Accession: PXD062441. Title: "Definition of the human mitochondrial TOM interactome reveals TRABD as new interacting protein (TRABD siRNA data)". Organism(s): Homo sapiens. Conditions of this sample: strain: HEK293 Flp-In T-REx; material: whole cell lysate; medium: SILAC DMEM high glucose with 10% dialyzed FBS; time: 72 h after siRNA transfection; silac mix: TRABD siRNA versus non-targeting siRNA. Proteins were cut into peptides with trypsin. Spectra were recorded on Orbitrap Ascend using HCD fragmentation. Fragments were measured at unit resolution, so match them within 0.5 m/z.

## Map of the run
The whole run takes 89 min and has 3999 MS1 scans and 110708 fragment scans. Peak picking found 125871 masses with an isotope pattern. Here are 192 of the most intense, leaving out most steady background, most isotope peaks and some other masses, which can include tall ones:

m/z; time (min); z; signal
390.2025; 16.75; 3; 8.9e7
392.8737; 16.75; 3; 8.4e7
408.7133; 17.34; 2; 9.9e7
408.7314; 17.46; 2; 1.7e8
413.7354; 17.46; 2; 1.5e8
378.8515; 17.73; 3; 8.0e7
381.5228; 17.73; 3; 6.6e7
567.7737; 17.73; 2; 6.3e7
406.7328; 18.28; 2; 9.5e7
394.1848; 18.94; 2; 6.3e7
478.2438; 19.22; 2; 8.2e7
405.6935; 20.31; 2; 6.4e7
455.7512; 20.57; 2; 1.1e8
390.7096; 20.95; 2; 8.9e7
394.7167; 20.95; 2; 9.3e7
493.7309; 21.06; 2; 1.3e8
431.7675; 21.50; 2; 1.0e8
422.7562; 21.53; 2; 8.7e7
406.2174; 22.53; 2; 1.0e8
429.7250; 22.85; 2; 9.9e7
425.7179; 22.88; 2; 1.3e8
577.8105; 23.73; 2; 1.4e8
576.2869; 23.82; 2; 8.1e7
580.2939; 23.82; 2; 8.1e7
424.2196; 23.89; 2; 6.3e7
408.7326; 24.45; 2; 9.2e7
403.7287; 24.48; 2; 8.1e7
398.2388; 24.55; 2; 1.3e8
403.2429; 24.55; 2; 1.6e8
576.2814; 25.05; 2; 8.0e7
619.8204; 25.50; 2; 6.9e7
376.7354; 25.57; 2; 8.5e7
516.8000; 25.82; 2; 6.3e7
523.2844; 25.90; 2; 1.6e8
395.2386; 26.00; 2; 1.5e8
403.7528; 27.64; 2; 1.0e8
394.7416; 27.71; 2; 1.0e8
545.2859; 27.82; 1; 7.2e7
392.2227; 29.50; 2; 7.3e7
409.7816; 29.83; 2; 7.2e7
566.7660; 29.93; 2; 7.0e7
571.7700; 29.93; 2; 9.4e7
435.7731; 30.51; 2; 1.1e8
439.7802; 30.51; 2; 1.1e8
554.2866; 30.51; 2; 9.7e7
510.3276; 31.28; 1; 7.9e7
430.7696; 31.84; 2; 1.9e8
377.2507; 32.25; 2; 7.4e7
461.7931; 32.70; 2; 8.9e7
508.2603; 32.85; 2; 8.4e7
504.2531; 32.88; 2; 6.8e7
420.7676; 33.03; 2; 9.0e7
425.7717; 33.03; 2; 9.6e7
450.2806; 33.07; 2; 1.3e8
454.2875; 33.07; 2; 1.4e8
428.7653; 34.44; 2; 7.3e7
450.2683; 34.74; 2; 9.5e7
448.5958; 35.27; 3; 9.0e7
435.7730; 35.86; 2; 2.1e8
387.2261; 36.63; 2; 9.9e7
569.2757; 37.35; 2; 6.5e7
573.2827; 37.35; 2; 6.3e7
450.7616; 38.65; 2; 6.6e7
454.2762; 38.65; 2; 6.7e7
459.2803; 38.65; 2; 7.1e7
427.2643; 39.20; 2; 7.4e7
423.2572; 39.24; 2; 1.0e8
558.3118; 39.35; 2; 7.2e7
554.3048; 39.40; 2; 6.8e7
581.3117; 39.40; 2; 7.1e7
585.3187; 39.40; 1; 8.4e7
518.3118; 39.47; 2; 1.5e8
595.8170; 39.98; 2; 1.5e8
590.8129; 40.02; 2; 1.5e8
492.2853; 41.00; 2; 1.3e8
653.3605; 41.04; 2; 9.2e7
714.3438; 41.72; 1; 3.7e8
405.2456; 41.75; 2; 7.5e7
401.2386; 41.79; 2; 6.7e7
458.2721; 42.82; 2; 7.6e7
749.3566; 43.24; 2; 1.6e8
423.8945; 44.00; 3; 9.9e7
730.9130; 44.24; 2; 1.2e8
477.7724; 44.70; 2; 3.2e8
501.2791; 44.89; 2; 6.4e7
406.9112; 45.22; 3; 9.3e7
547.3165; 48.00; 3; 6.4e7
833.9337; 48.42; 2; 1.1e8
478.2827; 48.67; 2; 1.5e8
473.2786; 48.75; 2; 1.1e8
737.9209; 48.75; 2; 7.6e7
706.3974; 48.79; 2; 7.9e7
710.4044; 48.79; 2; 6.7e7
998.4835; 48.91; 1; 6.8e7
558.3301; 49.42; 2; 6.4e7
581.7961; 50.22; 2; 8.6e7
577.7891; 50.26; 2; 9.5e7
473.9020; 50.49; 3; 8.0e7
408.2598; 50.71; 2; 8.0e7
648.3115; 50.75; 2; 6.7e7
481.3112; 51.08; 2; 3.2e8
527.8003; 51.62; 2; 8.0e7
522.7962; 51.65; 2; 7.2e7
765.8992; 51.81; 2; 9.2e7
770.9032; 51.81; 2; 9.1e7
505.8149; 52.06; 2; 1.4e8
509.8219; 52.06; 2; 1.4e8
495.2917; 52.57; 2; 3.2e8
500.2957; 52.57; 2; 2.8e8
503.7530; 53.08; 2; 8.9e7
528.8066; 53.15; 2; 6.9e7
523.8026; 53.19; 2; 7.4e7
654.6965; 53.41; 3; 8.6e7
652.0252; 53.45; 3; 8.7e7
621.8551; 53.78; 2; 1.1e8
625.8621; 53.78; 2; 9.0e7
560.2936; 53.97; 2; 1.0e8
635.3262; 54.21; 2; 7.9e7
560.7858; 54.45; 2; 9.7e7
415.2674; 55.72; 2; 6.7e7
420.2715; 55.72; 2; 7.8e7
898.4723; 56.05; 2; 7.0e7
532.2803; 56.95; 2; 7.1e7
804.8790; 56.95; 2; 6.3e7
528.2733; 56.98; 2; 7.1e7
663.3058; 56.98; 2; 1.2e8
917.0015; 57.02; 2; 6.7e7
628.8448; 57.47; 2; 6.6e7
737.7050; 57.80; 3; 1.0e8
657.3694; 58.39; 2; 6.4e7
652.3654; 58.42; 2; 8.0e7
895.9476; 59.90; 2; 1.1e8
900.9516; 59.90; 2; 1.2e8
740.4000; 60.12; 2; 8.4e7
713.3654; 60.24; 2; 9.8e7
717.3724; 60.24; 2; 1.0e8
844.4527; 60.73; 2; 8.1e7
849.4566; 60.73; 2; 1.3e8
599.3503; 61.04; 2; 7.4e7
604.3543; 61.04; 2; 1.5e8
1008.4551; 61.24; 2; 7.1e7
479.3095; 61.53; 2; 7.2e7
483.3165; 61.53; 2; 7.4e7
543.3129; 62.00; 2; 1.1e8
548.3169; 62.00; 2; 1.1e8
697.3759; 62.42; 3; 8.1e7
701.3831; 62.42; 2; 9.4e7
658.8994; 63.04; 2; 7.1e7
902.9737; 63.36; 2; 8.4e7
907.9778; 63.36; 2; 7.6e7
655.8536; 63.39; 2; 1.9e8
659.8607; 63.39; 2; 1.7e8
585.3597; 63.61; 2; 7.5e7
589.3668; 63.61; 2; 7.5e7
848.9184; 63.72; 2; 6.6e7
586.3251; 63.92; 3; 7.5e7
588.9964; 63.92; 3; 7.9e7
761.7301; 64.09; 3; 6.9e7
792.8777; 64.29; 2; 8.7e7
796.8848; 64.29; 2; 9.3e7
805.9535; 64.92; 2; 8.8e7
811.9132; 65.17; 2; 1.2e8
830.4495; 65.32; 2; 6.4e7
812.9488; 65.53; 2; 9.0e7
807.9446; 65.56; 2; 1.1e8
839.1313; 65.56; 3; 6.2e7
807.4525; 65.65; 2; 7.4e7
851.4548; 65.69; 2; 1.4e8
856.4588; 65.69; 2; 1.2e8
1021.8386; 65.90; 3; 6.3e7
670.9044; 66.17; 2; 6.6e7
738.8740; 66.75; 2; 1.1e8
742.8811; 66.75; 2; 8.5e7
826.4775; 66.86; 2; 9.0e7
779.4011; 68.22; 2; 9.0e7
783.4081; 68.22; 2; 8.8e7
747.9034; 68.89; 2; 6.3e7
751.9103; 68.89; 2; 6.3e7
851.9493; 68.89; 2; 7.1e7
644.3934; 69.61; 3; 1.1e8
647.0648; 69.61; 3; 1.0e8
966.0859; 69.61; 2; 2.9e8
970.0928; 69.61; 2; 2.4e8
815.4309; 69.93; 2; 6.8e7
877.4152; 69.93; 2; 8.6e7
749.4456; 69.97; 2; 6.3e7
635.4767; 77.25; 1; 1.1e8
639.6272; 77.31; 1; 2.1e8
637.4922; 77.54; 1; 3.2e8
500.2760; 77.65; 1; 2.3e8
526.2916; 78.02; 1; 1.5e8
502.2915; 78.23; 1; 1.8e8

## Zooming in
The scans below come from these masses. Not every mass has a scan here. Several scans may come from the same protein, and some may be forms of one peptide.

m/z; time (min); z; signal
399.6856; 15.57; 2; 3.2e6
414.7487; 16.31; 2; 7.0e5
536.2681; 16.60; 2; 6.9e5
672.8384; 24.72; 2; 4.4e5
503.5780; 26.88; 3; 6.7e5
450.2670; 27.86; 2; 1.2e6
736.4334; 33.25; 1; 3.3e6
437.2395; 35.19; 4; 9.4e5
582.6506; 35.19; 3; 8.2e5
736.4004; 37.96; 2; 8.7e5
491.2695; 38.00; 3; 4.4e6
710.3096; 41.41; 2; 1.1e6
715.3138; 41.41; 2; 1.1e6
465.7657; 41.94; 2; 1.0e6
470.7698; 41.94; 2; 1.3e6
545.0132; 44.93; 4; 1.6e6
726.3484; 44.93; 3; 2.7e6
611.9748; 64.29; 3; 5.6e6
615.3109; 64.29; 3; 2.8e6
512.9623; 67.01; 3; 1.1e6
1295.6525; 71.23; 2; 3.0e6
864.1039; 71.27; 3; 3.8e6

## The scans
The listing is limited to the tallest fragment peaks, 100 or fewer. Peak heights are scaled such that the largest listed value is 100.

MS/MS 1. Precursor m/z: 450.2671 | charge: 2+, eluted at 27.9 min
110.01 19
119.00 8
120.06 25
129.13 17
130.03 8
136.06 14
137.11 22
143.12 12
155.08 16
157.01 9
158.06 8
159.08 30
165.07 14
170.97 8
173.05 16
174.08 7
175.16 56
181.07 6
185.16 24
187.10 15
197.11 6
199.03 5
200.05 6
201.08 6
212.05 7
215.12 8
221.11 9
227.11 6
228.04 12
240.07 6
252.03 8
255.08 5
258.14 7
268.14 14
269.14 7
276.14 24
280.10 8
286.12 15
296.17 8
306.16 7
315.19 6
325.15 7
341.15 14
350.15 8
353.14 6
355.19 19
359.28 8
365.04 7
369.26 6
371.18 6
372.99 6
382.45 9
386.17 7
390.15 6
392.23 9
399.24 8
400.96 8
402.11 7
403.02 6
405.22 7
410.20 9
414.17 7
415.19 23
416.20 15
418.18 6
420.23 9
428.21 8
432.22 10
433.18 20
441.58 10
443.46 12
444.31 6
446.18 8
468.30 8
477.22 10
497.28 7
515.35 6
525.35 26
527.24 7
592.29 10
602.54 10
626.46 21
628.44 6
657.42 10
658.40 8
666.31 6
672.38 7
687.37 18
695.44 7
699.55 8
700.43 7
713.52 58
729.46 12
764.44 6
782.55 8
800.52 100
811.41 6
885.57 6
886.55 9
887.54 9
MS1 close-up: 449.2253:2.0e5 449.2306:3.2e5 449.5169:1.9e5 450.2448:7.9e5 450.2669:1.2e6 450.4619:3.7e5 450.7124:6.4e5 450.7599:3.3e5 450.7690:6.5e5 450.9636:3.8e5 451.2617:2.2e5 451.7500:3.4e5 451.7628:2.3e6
Annotated peaks: [(155.08, "y1"), (268.14, "y2"), (355.19, "y3"), (468.30, "y4"), (525.35, "y5"), (626.46, "y6"), (713.52, "y7"), (800.52, "y8"), (187.10, "b2"), (432.22, "b5"), (137.11, "y1-H2O"), (695.44, "y7-H2O"), (782.55, "y8-H2O"), (414.17, "b5-H2O"), (527.24, "b6-H2O"), (159.08, "a2"), (441.58, "p-H2O^2+")]
Candidates, best first: {"VSSTGLSLK[+8.0142]": "99%"}
From: Alpha-internexin (INA, Q16352)

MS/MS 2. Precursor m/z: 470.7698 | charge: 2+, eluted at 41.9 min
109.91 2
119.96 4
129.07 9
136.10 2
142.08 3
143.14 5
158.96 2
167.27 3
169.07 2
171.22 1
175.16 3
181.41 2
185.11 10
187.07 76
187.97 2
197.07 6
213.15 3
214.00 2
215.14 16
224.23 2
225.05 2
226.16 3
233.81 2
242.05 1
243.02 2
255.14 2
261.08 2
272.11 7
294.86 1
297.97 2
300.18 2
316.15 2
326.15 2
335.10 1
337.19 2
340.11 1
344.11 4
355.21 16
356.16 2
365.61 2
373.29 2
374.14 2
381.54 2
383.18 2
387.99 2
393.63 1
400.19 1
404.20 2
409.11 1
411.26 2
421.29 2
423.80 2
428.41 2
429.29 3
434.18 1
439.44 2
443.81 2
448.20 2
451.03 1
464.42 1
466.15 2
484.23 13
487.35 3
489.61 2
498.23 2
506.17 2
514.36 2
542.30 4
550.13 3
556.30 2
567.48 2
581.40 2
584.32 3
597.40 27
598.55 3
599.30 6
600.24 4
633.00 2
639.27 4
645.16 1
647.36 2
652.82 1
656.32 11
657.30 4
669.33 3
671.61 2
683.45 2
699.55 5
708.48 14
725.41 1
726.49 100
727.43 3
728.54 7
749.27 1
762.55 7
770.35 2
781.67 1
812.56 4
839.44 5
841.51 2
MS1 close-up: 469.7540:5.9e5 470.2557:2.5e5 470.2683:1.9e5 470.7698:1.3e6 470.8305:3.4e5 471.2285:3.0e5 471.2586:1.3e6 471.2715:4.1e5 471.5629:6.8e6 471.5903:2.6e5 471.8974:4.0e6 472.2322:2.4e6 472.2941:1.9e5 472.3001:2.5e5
Annotated peaks: [(185.11, "y1"), (355.21, "y3"), (484.23, "y4"), (597.40, "y5"), (726.49, "y6"), (839.44, "y7"), (215.14, "b2"), (344.11, "b3"), (466.15, "y4-H2O"), (197.07, "b2-H2O"), (187.07, "a2"), (429.29, "a4"), (356.16, "y3 isotope"), (598.55, "y5 isotope"), (727.43, "y6 isotope")]
Candidates, best first: {"TIEIEGLR[+10.0083]": "99%"}
From: Alpha-internexin (INA, Q16352)

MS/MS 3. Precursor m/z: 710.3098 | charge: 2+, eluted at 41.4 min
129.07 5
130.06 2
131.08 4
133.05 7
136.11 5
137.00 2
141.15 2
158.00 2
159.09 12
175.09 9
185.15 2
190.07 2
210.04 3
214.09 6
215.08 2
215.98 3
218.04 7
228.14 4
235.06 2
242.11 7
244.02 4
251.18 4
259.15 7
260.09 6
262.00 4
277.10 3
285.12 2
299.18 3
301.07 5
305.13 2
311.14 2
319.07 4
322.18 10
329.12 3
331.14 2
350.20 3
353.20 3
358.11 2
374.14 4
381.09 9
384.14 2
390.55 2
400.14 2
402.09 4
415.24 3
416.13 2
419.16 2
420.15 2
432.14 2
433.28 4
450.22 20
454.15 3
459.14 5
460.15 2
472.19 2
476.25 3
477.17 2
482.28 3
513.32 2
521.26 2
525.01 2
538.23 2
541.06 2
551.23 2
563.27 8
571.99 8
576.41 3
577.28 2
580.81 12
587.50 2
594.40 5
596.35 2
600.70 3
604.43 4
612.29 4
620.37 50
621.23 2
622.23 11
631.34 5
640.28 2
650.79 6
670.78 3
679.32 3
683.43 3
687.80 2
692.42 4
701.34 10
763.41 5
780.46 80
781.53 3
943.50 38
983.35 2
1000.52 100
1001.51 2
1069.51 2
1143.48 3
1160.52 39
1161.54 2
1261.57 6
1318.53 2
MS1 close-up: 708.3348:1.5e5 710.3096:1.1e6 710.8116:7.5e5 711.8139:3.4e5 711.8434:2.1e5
Annotated peaks: [(175.09, "y1"), (322.18, "y2"), (450.22, "y3"), (563.27, "y4"), (620.37, "y5"), (780.46, "y6"), (943.50, "y7"), (1000.52, "y8"), (1160.52, "y9"), (580.81, "y9^2+"), (1261.57, "y10"), (1318.53, "y11"), (159.09, "b2"), (420.15, "b4"), (640.28, "b6"), (305.13, "y2-NH3"), (433.28, "y3-NH3"), (763.41, "y6-NH3"), (1143.48, "y9-NH3"), (141.15, "b2-H2O"), (242.11, "b3-H2O"), (402.09, "b4-H2O"), (459.14, "b5-H2O"), (622.23, "b6-H2O"), (131.08, "a2"), (612.29, "a6"), (701.34, "p-H2O^2+"), (136.11, "imm. Y"), (621.23, "y5 isotope"), (781.53, "y6 isotope"), (1001.51, "y8 isotope"), (1161.54, "y9 isotope")]
Candidates, best first: {"TGTC[+57.0215]GYC[+57.0215]GLQFR": "99%"}
From: NADH dehydrogenase [ubiquinone] iron-sulfur protein 6, mitochondrial (NDUFS6, O75380)

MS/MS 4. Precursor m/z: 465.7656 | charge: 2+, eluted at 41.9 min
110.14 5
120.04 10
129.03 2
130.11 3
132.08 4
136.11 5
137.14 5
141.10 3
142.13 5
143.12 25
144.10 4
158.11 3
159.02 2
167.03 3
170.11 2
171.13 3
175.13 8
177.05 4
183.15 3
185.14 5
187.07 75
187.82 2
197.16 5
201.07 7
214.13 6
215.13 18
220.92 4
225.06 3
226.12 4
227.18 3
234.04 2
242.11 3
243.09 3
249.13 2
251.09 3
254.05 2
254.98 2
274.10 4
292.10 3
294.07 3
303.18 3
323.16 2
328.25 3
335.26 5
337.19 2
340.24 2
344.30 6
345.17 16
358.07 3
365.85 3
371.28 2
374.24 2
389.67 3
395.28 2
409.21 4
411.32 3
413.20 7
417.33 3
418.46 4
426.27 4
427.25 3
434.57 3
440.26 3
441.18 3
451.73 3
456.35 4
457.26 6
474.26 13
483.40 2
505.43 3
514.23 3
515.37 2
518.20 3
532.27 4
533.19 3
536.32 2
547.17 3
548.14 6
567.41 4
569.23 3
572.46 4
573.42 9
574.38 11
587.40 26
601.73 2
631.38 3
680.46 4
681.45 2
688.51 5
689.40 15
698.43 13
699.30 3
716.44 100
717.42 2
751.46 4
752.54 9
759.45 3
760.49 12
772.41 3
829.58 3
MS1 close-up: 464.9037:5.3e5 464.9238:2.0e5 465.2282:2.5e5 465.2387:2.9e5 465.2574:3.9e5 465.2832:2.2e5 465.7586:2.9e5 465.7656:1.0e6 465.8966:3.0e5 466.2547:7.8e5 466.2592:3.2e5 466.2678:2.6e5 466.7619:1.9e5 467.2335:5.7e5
Relative to scan 2, this peptide measures about 10.01 Da lighter. Shared peaks include that scan's b2. Moved by the same mass: that scan's y1 to 175.13, y3 to 345.17, y4 to 474.26, y5 to 587.40, y6 to 716.44.
Annotated peaks: [(175.13, "y1"), (345.17, "y3"), (474.26, "y4"), (587.40, "y5"), (716.44, "y6"), (829.58, "y7"), (215.13, "b2"), (158.11, "y1-NH3"), (328.25, "y3-NH3"), (698.43, "y6-H2O"), (197.16, "b2-H2O"), (187.07, "a2"), (717.42, "y6 isotope")]
Candidates, best first: {"TIEIEGLR": "99%"}
From: Alpha-internexin (INA, Q16352)

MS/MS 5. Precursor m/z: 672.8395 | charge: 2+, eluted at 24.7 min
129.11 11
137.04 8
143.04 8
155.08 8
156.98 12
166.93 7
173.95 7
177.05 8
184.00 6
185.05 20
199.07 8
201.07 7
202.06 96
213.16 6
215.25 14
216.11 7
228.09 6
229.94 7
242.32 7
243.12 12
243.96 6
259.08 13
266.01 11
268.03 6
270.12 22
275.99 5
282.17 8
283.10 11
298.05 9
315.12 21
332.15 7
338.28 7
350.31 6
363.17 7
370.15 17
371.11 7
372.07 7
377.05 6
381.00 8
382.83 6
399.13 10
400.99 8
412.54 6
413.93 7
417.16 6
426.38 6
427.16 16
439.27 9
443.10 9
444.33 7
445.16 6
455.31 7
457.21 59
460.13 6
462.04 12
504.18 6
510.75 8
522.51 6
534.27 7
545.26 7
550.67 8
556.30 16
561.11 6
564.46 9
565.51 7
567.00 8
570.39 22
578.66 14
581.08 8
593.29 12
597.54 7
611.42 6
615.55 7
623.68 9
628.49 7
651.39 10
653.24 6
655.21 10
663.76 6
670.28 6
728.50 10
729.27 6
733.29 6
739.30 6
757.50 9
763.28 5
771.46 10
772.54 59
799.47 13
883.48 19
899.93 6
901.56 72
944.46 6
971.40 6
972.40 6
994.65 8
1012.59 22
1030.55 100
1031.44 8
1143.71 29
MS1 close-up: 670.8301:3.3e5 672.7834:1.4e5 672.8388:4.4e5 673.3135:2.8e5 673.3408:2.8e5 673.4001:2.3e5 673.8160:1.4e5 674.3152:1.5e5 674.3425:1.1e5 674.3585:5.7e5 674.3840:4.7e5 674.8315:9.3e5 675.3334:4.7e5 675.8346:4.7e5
Annotated peaks: [(155.08, "y1"), (283.10, "y2"), (370.15, "y3"), (457.21, "y4"), (570.39, "y5"), (772.54, "y7"), (901.56, "y8"), (1030.55, "y9"), (1143.71, "y10"), (202.06, "b2"), (315.12, "b3"), (137.04, "y1-H2O"), (439.27, "y4-H2O"), (883.48, "y8-H2O"), (1012.59, "y9-H2O"), (184.00, "b2-H2O"), (185.05, "b2-NH3"), (298.05, "b3-NH3"), (427.16, "b4-NH3"), (556.30, "b5-NH3"), (173.95, "a2"), (545.26, "a5"), (1031.44, "y9 isotope")]
Candidates, best first: {"SNIEETTISSQK[+8.0142]": "99%"}
From: Alpha-internexin (INA, Q16352)

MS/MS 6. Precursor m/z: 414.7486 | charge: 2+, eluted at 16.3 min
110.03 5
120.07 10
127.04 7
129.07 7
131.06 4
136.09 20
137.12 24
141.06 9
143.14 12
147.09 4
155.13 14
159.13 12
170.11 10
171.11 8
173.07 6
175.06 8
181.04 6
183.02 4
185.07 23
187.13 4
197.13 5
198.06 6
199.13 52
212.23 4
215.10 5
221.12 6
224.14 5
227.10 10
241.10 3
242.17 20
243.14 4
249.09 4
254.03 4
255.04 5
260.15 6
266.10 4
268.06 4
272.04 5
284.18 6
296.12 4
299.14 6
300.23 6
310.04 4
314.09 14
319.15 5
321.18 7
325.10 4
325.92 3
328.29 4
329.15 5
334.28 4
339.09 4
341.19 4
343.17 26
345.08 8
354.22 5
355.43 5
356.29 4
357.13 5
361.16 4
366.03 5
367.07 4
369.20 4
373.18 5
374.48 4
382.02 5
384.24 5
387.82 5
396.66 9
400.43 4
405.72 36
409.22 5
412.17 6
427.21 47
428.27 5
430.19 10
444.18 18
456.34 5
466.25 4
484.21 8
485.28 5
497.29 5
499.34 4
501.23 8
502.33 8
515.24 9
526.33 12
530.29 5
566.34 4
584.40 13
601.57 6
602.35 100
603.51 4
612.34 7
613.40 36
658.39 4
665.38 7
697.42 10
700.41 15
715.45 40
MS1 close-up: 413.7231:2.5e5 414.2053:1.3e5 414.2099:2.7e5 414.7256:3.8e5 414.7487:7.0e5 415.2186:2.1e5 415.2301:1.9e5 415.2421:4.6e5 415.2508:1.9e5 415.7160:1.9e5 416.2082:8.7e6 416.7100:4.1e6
Annotated peaks: [(155.13, "y1"), (242.17, "y2"), (343.17, "y3"), (444.18, "y4"), (515.24, "y5"), (602.35, "y6"), (715.45, "y7"), (227.10, "b2"), (314.09, "b3"), (137.12, "y1-H2O"), (497.29, "y5-H2O"), (584.40, "y6-H2O"), (697.42, "y7-H2O"), (296.12, "b3-H2O"), (199.13, "a2"), (405.72, "p-H2O^2+"), (603.51, "y6 isotope")]
Candidates, best first: {"ILSATTSK[+8.0142]": "99%"}
From: Alpha-internexin (INA, Q16352)

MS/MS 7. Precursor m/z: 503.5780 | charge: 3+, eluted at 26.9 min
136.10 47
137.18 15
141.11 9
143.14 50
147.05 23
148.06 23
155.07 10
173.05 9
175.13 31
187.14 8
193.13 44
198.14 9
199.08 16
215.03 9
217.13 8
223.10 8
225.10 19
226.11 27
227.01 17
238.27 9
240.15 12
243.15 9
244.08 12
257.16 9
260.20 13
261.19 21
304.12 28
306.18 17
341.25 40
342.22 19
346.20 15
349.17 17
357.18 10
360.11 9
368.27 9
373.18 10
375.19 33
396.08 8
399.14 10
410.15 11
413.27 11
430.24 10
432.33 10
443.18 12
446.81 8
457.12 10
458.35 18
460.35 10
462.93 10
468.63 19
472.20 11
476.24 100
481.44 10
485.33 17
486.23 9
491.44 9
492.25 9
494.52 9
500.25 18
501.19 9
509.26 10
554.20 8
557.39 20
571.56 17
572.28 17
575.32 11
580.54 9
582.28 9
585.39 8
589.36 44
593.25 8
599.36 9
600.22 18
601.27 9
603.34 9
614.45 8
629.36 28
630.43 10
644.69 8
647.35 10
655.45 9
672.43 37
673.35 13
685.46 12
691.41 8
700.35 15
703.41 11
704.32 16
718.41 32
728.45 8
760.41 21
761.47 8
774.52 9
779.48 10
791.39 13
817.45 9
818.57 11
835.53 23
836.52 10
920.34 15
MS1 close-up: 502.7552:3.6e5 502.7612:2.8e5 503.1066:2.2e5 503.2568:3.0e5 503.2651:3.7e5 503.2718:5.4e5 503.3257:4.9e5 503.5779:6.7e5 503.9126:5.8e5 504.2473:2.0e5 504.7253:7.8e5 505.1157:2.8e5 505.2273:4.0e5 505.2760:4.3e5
Annotated peaks: [(175.13, "y1"), (304.12, "y2"), (375.19, "y3"), (476.24, "y4"), (589.36, "y5"), (718.41, "y6"), (349.17, "b2"), (575.32, "b4"), (791.39, "b6"), (920.34, "b7"), (603.34, "b10^2+"), (357.18, "y3-H2O"), (193.13, "a1"), (136.10, "imm. Y")]
Candidates, best first: {"[+57.0215]-YKPESEELTAER": "40%", "YK[+57.0215]PESEELTAER": "35%"}
Too few site-determining ions to place the modification firmly.
From: Protein disulfide-isomerase (P4HB, P07237), if the peptide is right

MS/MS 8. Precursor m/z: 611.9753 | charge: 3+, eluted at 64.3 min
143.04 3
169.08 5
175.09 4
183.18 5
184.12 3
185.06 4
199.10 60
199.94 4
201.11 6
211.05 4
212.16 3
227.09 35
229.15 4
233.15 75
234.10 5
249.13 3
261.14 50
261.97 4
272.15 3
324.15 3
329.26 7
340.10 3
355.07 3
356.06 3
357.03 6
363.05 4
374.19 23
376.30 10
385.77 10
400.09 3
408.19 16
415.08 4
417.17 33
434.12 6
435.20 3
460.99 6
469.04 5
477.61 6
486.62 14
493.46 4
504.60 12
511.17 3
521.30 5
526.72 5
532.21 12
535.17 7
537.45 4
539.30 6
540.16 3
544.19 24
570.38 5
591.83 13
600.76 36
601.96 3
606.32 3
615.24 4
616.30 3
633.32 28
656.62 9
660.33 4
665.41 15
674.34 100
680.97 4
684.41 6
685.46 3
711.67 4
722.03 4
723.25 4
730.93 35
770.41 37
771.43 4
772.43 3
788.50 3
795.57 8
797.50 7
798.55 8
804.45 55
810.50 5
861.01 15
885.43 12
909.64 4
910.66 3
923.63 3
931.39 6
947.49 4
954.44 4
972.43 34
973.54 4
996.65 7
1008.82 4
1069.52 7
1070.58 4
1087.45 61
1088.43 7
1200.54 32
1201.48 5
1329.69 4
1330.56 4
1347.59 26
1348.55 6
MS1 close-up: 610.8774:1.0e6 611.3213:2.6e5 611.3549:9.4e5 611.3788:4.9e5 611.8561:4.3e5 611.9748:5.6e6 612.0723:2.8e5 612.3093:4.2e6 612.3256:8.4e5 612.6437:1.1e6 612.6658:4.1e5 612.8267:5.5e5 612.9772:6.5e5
Annotated peaks: [(175.09, "y1"), (417.17, "y3"), (532.21, "y4"), (633.32, "y5"), (770.41, "y6"), (385.77, "y6^2+"), (885.43, "y7"), (972.43, "y8"), (486.62, "y8^2+"), (1087.45, "y9"), (544.19, "y9^2+"), (1200.54, "y10"), (600.76, "y10^2+"), (1347.59, "y11"), (674.34, "y11^2+"), (730.93, "y12^2+"), (804.45, "y13^2+"), (861.01, "y14^2+"), (227.09, "b2"), (374.19, "b3"), (615.24, "y5-H2O"), (954.44, "y8-H2O"), (591.83, "y10-H2O^2+"), (665.41, "y11-H2O^2+"), (795.57, "y13-H2O^2+"), (199.10, "a2"), (771.43, "y6 isotope"), (973.54, "y8 isotope"), (1088.43, "y9 isotope"), (1201.48, "y10 isotope"), (1348.55, "y11 isotope")]
Candidates, best first: {"ILFIFIDSDHTDNQR": "99%"}
From: Protein disulfide-isomerase (P4HB, P07237)

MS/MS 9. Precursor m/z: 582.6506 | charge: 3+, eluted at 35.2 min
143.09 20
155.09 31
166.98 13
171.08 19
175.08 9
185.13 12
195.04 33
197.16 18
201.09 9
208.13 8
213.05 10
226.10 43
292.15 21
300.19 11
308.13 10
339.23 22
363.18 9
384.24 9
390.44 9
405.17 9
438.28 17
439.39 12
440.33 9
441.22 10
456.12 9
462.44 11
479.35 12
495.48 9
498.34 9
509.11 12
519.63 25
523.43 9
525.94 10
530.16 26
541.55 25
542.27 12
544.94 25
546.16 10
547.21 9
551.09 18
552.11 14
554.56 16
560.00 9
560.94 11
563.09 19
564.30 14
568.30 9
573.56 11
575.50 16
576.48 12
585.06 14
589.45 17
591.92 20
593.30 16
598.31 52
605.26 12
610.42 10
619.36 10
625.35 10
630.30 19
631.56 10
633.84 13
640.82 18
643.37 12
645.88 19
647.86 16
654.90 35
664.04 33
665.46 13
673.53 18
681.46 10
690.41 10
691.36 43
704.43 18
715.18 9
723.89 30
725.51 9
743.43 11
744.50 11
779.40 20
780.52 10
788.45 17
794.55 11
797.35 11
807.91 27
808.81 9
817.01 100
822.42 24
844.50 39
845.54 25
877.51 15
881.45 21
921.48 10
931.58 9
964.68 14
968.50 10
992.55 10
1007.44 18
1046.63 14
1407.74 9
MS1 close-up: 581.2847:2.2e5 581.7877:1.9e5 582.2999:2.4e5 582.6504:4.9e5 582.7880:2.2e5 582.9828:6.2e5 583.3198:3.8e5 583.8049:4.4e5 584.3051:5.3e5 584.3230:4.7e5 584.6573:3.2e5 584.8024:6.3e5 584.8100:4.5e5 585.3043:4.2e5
Annotated peaks: [(155.09, "y1"), (226.10, "y2"), (339.23, "y3"), (438.28, "y4"), (665.46, "y6"), (794.55, "y7"), (931.58, "y8"), (1046.63, "y9"), (591.92, "y10^2+"), (673.53, "y11^2+"), (723.89, "y12^2+"), (788.45, "y13^2+"), (817.01, "y14^2+"), (171.08, "b2"), (300.19, "b3"), (541.55, "b9^2+"), (598.31, "b10^2+"), (654.90, "b11^2+"), (1407.74, "b12"), (704.43, "b12^2+"), (208.13, "y2-H2O"), (143.09, "a2")]
Candidates, best first: {"LGETYK[+8.0142]DHENIVIAK[+8.0142]": "99%"}
From: Protein disulfide-isomerase (P4HB, P07237)

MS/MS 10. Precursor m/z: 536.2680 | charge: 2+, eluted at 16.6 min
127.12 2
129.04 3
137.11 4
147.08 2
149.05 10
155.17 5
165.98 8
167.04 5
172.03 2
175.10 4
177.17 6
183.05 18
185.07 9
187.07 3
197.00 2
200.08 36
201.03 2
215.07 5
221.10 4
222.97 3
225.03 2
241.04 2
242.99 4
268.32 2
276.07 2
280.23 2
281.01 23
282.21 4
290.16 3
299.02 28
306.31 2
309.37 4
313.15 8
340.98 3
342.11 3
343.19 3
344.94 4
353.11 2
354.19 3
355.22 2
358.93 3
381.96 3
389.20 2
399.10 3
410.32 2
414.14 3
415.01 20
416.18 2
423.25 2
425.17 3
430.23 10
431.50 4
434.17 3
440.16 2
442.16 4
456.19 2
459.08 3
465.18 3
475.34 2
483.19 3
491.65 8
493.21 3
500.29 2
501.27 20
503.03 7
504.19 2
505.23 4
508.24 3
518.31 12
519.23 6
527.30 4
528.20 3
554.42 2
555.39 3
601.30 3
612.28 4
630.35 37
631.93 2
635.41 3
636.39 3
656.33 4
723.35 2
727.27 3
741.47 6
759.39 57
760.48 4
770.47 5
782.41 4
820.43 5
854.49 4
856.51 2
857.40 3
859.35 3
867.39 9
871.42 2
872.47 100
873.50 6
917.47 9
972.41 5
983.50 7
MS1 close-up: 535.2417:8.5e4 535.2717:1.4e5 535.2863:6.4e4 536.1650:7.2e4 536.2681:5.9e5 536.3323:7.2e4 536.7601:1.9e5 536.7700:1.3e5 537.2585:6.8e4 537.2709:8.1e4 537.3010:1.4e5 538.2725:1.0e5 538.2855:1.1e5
Annotated peaks: [(185.07, "y1"), (343.19, "y3"), (430.23, "y4"), (501.27, "y5"), (630.35, "y6"), (759.39, "y7"), (872.47, "y8"), (200.08, "b2"), (313.15, "b3"), (442.16, "b4"), (612.28, "y6-H2O"), (983.50, "y9-NH3"), (491.65, "y9-H2O^2+"), (183.05, "b2-NH3"), (425.17, "b4-NH3"), (760.48, "y7 isotope"), (873.50, "y8 isotope")]
Candidates, best first: {"AQLEEASSAR[+10.0083]": "99%"}
From: Alpha-internexin (INA, Q16352)

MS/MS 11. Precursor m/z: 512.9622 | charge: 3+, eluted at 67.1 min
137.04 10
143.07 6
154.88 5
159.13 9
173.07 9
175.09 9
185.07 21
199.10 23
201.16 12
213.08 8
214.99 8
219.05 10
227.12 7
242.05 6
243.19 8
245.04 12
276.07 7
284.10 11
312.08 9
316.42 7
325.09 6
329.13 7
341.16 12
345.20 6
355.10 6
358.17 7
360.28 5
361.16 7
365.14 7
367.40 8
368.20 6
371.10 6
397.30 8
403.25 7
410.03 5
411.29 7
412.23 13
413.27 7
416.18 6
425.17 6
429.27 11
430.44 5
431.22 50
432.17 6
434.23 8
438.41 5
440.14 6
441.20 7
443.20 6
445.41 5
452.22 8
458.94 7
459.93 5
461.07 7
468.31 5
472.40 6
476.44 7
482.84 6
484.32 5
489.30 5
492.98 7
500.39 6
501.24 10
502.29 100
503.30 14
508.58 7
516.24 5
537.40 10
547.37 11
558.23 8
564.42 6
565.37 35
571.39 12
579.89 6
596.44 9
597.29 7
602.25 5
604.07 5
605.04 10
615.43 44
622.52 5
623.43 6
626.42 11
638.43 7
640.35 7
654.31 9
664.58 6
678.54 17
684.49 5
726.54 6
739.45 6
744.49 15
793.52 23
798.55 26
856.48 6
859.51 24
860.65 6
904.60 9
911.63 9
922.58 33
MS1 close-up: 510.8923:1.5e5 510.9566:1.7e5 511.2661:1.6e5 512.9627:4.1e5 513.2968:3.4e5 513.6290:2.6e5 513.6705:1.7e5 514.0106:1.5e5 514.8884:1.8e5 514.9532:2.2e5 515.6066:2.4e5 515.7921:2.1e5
Annotated peaks: [(185.07, "y1"), (284.10, "y2"), (431.22, "y3"), (502.29, "y4"), (615.43, "y5"), (744.49, "y6"), (859.51, "y7"), (452.22, "b4"), (565.37, "b5"), (678.54, "b6"), (793.52, "b7"), (397.30, "b7^2+"), (922.58, "b8"), (484.32, "y4-H2O"), (547.37, "b5-H2O"), (537.40, "a5"), (432.17, "y3 isotope"), (503.30, "y4 isotope"), (860.65, "y7 isotope")]
Candidates, best first: {"K[+8.0142]VESLLDELAFVR[+10.0083]": "99%"}
From: Alpha-internexin (INA, Q16352)

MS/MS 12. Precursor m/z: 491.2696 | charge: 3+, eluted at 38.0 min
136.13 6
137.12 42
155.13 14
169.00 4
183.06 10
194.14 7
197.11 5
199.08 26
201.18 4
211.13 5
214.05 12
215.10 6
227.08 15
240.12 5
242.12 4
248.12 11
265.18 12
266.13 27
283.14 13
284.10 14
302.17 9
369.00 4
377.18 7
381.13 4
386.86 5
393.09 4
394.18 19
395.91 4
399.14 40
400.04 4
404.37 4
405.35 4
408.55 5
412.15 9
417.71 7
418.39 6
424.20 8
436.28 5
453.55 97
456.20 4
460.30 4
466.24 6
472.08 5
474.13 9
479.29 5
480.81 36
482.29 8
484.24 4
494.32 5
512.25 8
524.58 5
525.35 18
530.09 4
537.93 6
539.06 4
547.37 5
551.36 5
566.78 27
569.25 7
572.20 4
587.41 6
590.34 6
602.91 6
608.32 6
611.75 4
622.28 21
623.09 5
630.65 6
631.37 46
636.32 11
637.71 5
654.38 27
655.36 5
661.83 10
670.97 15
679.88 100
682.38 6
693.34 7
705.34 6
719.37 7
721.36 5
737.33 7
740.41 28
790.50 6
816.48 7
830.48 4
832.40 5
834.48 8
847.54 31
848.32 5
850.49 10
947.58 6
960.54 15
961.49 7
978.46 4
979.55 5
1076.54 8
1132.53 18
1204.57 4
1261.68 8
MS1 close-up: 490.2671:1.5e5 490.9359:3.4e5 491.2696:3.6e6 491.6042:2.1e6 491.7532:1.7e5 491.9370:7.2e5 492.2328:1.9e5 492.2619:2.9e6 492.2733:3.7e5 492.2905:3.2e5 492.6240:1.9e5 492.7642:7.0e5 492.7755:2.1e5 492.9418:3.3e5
Annotated peaks: [(155.13, "y1"), (283.14, "y2"), (412.15, "y3"), (525.35, "y4"), (654.38, "y5"), (790.50, "y6"), (395.91, "y6^2+"), (847.54, "y7"), (424.20, "y7^2+"), (960.54, "y8"), (480.81, "y8^2+"), (1132.53, "y10"), (566.78, "y10^2+"), (1261.68, "y11"), (631.37, "y11^2+"), (679.88, "y12^2+"), (453.55, "y12^3+"), (211.13, "b2"), (199.08, "b4^2+"), (512.25, "b5"), (682.38, "b7"), (947.58, "b9"), (474.13, "b9^2+"), (137.12, "y1-H2O"), (265.18, "y2-H2O"), (266.13, "y2-NH3"), (394.18, "y3-H2O"), (636.32, "y5-H2O"), (670.97, "y12-H2O^2+"), (183.06, "a2"), (655.36, "y5 isotope"), (961.49, "y8 isotope")]
Candidates, best first: {"LPEGDLGK[+8.0142]EIEQK[+8.0142]": "99%"}
From: Eukaryotic translation initiation factor 5A-1 (EIF5A, P63241) (or a close relative)

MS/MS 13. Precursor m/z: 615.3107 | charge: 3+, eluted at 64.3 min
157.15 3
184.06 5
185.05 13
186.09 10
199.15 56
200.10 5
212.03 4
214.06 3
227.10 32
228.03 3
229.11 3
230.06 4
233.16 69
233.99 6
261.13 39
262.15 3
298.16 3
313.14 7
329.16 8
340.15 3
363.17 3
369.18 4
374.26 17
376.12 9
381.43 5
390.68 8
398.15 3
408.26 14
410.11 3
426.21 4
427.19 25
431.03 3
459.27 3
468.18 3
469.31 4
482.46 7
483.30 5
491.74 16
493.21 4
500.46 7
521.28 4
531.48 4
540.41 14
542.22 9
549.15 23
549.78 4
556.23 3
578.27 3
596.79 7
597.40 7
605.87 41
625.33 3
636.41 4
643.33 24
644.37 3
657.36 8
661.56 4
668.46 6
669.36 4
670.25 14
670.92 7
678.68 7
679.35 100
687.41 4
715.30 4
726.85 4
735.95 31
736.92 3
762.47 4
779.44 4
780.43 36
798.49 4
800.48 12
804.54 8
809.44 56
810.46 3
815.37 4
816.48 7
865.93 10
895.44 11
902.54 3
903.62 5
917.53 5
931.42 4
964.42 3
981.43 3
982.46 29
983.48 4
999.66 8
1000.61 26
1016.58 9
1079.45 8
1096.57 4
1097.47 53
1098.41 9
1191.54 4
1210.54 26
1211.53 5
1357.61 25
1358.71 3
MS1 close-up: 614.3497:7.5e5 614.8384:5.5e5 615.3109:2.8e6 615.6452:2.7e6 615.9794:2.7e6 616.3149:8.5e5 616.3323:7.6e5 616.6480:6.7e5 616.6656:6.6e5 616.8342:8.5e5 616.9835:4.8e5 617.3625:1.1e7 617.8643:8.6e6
Compared with scan 8, this peptide measures about 10.01 Da heavier. The peaks in common include scan 8's b2 and b3. Moved by the same mass: scan 8's y1 to 185.05, y3 to 427.19, y4 to 542.22, y5 to 643.33, y6 to 780.43.
Annotated peaks: [(185.05, "y1"), (313.14, "y2"), (157.15, "y2^2+"), (427.19, "y3"), (542.22, "y4"), (643.33, "y5"), (780.43, "y6"), (390.68, "y6^2+"), (895.44, "y7"), (982.46, "y8"), (491.74, "y8^2+"), (1097.47, "y9"), (549.15, "y9^2+"), (1210.54, "y10"), (605.87, "y10^2+"), (1357.61, "y11"), (679.35, "y11^2+"), (735.95, "y12^2+"), (809.44, "y13^2+"), (865.93, "y14^2+"), (227.10, "b2"), (374.26, "b3"), (625.33, "y5-H2O"), (964.42, "y8-H2O"), (1079.45, "y9-H2O"), (670.25, "y11-H2O^2+"), (800.48, "y13-H2O^2+"), (469.31, "b4-H2O"), (199.15, "a2"), (540.41, "y9-H2O^2+ or y13^3+"), (644.37, "y5 isotope"), (983.48, "y8 isotope"), (1098.41, "y9 isotope"), (1211.53, "y10 isotope"), (1358.71, "y11 isotope")]
Candidates, best first: {"ILFIFIDSDHTDNQR[+10.0083]": "99%"}
From: Protein disulfide-isomerase (P4HB, P07237)

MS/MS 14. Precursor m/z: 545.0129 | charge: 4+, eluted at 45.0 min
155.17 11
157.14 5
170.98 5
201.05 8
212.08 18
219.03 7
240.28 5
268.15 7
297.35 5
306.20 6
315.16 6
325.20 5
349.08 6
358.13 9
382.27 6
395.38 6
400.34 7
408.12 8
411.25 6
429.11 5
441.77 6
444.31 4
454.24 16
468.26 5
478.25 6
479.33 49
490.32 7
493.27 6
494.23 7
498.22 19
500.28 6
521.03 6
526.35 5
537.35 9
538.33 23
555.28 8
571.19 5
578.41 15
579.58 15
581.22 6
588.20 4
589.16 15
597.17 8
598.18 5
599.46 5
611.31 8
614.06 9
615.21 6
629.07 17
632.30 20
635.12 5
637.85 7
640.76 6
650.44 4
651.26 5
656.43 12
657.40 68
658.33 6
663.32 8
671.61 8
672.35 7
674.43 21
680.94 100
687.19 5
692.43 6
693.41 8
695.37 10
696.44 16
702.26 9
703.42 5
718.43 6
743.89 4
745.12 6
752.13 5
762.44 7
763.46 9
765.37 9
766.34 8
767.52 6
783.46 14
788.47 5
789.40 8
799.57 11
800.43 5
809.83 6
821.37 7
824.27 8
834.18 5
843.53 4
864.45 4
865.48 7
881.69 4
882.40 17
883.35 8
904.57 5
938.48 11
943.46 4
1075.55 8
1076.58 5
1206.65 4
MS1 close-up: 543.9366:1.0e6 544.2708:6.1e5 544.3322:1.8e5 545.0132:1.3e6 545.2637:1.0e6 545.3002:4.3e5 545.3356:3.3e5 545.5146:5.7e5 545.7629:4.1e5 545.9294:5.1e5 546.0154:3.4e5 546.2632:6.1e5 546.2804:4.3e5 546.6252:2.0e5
Annotated peaks: [(155.17, "y1"), (268.15, "y2"), (382.27, "y3"), (479.33, "y4"), (578.41, "y5"), (693.41, "y6"), (938.48, "y8"), (1075.55, "y9"), (538.33, "y9^2+"), (589.16, "y10^2+"), (632.30, "y11^2+"), (680.94, "y12^2+"), (454.24, "y12^3+"), (657.40, "b5"), (411.25, "b3-H2O"), (611.31, "b10-H2O^2+"), (658.33, "b5 isotope"), (1076.58, "y9 isotope")]
Candidates, best first: {"K[+8.0142]YEDIC[+57.0215]PSTHNMDVPNIK[+8.0142]": "99%"}
From: Eukaryotic translation initiation factor 5A-1 (EIF5A, P63241) (or a close relative)

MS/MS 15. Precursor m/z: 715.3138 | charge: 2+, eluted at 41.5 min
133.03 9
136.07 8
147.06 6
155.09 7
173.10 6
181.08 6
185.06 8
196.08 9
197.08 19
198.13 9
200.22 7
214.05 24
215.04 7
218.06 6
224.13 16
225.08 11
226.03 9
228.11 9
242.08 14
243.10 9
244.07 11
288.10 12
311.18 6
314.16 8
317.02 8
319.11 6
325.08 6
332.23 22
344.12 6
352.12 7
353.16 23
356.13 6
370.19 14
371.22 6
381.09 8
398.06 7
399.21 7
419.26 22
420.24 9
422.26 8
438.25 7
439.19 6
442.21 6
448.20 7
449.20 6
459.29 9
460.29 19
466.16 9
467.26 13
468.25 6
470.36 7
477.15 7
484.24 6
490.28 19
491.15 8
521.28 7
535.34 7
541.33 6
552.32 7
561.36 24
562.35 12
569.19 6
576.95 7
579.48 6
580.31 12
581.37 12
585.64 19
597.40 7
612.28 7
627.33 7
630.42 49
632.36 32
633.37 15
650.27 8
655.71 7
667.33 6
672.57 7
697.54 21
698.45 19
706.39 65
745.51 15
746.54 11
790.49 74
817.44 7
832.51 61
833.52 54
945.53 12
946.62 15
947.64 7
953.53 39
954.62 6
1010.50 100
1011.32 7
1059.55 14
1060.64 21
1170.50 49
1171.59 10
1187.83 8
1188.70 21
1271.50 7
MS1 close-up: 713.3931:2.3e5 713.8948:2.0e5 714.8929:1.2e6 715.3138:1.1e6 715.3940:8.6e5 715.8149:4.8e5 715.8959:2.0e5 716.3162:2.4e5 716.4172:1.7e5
Against scan 3, this peptide measures about 10.01 Da heavier. Shared peaks include scan 3's b4. Moved by the same mass: that scan's y1 to 185.06, y2 to 332.23, y3 to 460.29, y5 to 630.42, y6 to 790.49.
Annotated peaks: [(185.06, "y1"), (332.23, "y2"), (460.29, "y3"), (630.42, "y5"), (790.49, "y6"), (953.53, "y7"), (1010.50, "y8"), (1170.50, "y9"), (1271.50, "y10"), (420.24, "b4"), (477.15, "b5"), (314.16, "y2-H2O"), (442.21, "y3-H2O"), (242.08, "b3-H2O"), (459.29, "b5-H2O"), (706.39, "p-H2O^2+"), (136.07, "imm. Y"), (954.62, "y7 isotope"), (1011.32, "y8 isotope"), (1171.59, "y9 isotope")]
Candidates, best first: {"TGTC[+57.0215]GYC[+57.0215]GLQFR[+10.0083]": "99%"}
From: NADH dehydrogenase [ubiquinone] iron-sulfur protein 6, mitochondrial (NDUFS6, O75380)

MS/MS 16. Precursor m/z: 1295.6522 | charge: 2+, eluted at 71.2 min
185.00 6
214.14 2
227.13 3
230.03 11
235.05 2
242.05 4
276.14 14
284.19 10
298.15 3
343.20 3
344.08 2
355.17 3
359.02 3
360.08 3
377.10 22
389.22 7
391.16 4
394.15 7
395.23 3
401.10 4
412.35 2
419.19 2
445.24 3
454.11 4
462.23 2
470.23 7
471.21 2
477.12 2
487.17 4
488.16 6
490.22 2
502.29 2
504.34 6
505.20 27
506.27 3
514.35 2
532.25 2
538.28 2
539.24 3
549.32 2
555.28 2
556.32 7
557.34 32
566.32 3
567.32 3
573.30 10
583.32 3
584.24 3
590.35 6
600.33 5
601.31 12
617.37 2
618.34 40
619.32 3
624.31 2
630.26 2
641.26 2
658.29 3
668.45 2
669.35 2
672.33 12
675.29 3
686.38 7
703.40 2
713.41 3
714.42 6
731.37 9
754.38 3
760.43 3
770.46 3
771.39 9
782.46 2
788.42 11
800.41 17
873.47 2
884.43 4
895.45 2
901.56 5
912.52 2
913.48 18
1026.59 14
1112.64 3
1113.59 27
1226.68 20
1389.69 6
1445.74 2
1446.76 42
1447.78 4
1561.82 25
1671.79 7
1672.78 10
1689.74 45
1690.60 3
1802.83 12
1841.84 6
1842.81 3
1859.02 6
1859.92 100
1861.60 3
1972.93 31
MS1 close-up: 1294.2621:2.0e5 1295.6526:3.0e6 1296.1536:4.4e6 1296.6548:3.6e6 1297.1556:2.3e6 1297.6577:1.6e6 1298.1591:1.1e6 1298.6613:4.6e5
Annotated peaks: [(185.00, "y1"), (284.19, "y2"), (470.23, "y4"), (557.34, "y5"), (672.33, "y6"), (800.41, "y7"), (913.48, "y8"), (1026.59, "y9"), (1113.59, "y10"), (1226.68, "y11"), (1389.69, "y12"), (1446.76, "y13"), (1561.82, "y14"), (1689.74, "y15"), (1802.83, "y16"), (1859.92, "y17"), (1972.93, "y18"), (230.03, "b2"), (377.10, "b3"), (505.20, "b4"), (618.34, "b5"), (731.37, "b6"), (788.42, "b7"), (901.56, "b8"), (539.24, "y5-H2O"), (782.46, "y7-H2O"), (895.45, "y8-H2O"), (1671.79, "y15-H2O"), (1672.78, "y15-NH3"), (487.17, "b4-H2O"), (488.16, "b4-NH3"), (600.33, "b5-H2O"), (601.31, "b5-NH3"), (713.41, "b6-H2O"), (714.42, "b6-NH3"), (770.46, "b7-H2O"), (771.39, "b7-NH3"), (884.43, "b8-NH3"), (590.35, "a5"), (703.40, "a6"), (760.43, "a7"), (873.47, "a8"), (471.21, "y4 isotope"), (506.27, "b4 isotope"), (619.32, "b5 isotope"), (1447.78, "y13 isotope"), (1690.60, "y15 isotope")]
Candidates, best first: {"NDFQLIGIQDGYLSLLQDSGEVR[+10.0083]": "99%"}
From: Eukaryotic translation initiation factor 5A-1 (EIF5A, P63241)

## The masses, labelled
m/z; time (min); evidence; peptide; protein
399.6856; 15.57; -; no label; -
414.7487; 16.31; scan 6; ILSATTSK[+8.0142]; INA
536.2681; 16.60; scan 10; AQLEEASSAR[+10.0083]; INA
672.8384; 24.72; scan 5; SNIEETTISSQK[+8.0142]; INA
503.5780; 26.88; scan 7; [+57.0215]-YKPESEELTAER (only a guess); P4HB, if the peptide is right
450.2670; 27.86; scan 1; VSSTGLSLK[+8.0142]; INA
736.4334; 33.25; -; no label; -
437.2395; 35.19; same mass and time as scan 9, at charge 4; LGETYK[+8.0142]DHENIVIAK[+8.0142]; P4HB
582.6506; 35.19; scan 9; LGETYK[+8.0142]DHENIVIAK[+8.0142]; P4HB
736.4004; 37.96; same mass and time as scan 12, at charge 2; LPEGDLGK[+8.0142]EIEQK[+8.0142]; EIF5A (or a close relative)
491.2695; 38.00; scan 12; LPEGDLGK[+8.0142]EIEQK[+8.0142]; EIF5A (or a close relative)
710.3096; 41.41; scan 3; TGTC[+57.0215]GYC[+57.0215]GLQFR; NDUFS6
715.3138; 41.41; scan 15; TGTC[+57.0215]GYC[+57.0215]GLQFR[+10.0083]; NDUFS6
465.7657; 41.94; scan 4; TIEIEGLR; INA
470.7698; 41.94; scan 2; TIEIEGLR[+10.0083]; INA
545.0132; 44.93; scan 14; K[+8.0142]YEDIC[+57.0215]PSTHNMDVPNIK[+8.0142]; EIF5A (or a close relative)
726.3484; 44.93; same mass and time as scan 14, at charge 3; K[+8.0142]YEDIC[+57.0215]PSTHNMDVPNIK[+8.0142]; EIF5A (or a close relative)
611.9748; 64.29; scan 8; ILFIFIDSDHTDNQR; P4HB
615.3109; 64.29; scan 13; ILFIFIDSDHTDNQR[+10.0083]; P4HB
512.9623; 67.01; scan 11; K[+8.0142]VESLLDELAFVR[+10.0083]; INA
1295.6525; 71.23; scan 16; NDFQLIGIQDGYLSLLQDSGEVR[+10.0083]; EIF5A
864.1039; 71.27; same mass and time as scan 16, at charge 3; NDFQLIGIQDGYLSLLQDSGEVR[+10.0083]; EIF5A

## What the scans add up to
- Scans 1, 2, 4, 5, 6, 10 and 11: 6 peptides of Alpha-internexin (INA, Q16352). These scans cover residues 152-161, 216-228, 323-330, 431-447 and 487-498 of its 499 residues.
- Scans 8, 9 and 13: 2 peptides of Protein disulfide-isomerase (P4HB, P07237). These scans cover residues 286-300 and 410-424 of its 508 residues. Scan 7 may belong here too.
- Scans 12, 14 and 16: 3 peptides of Eukaryotic translation initiation factor 5A-1 (EIF5A, P63241). These scans cover residues 68-85, 87-109 and 114-126 of its 154 residues. 2 of the peptides could also come from a close relative.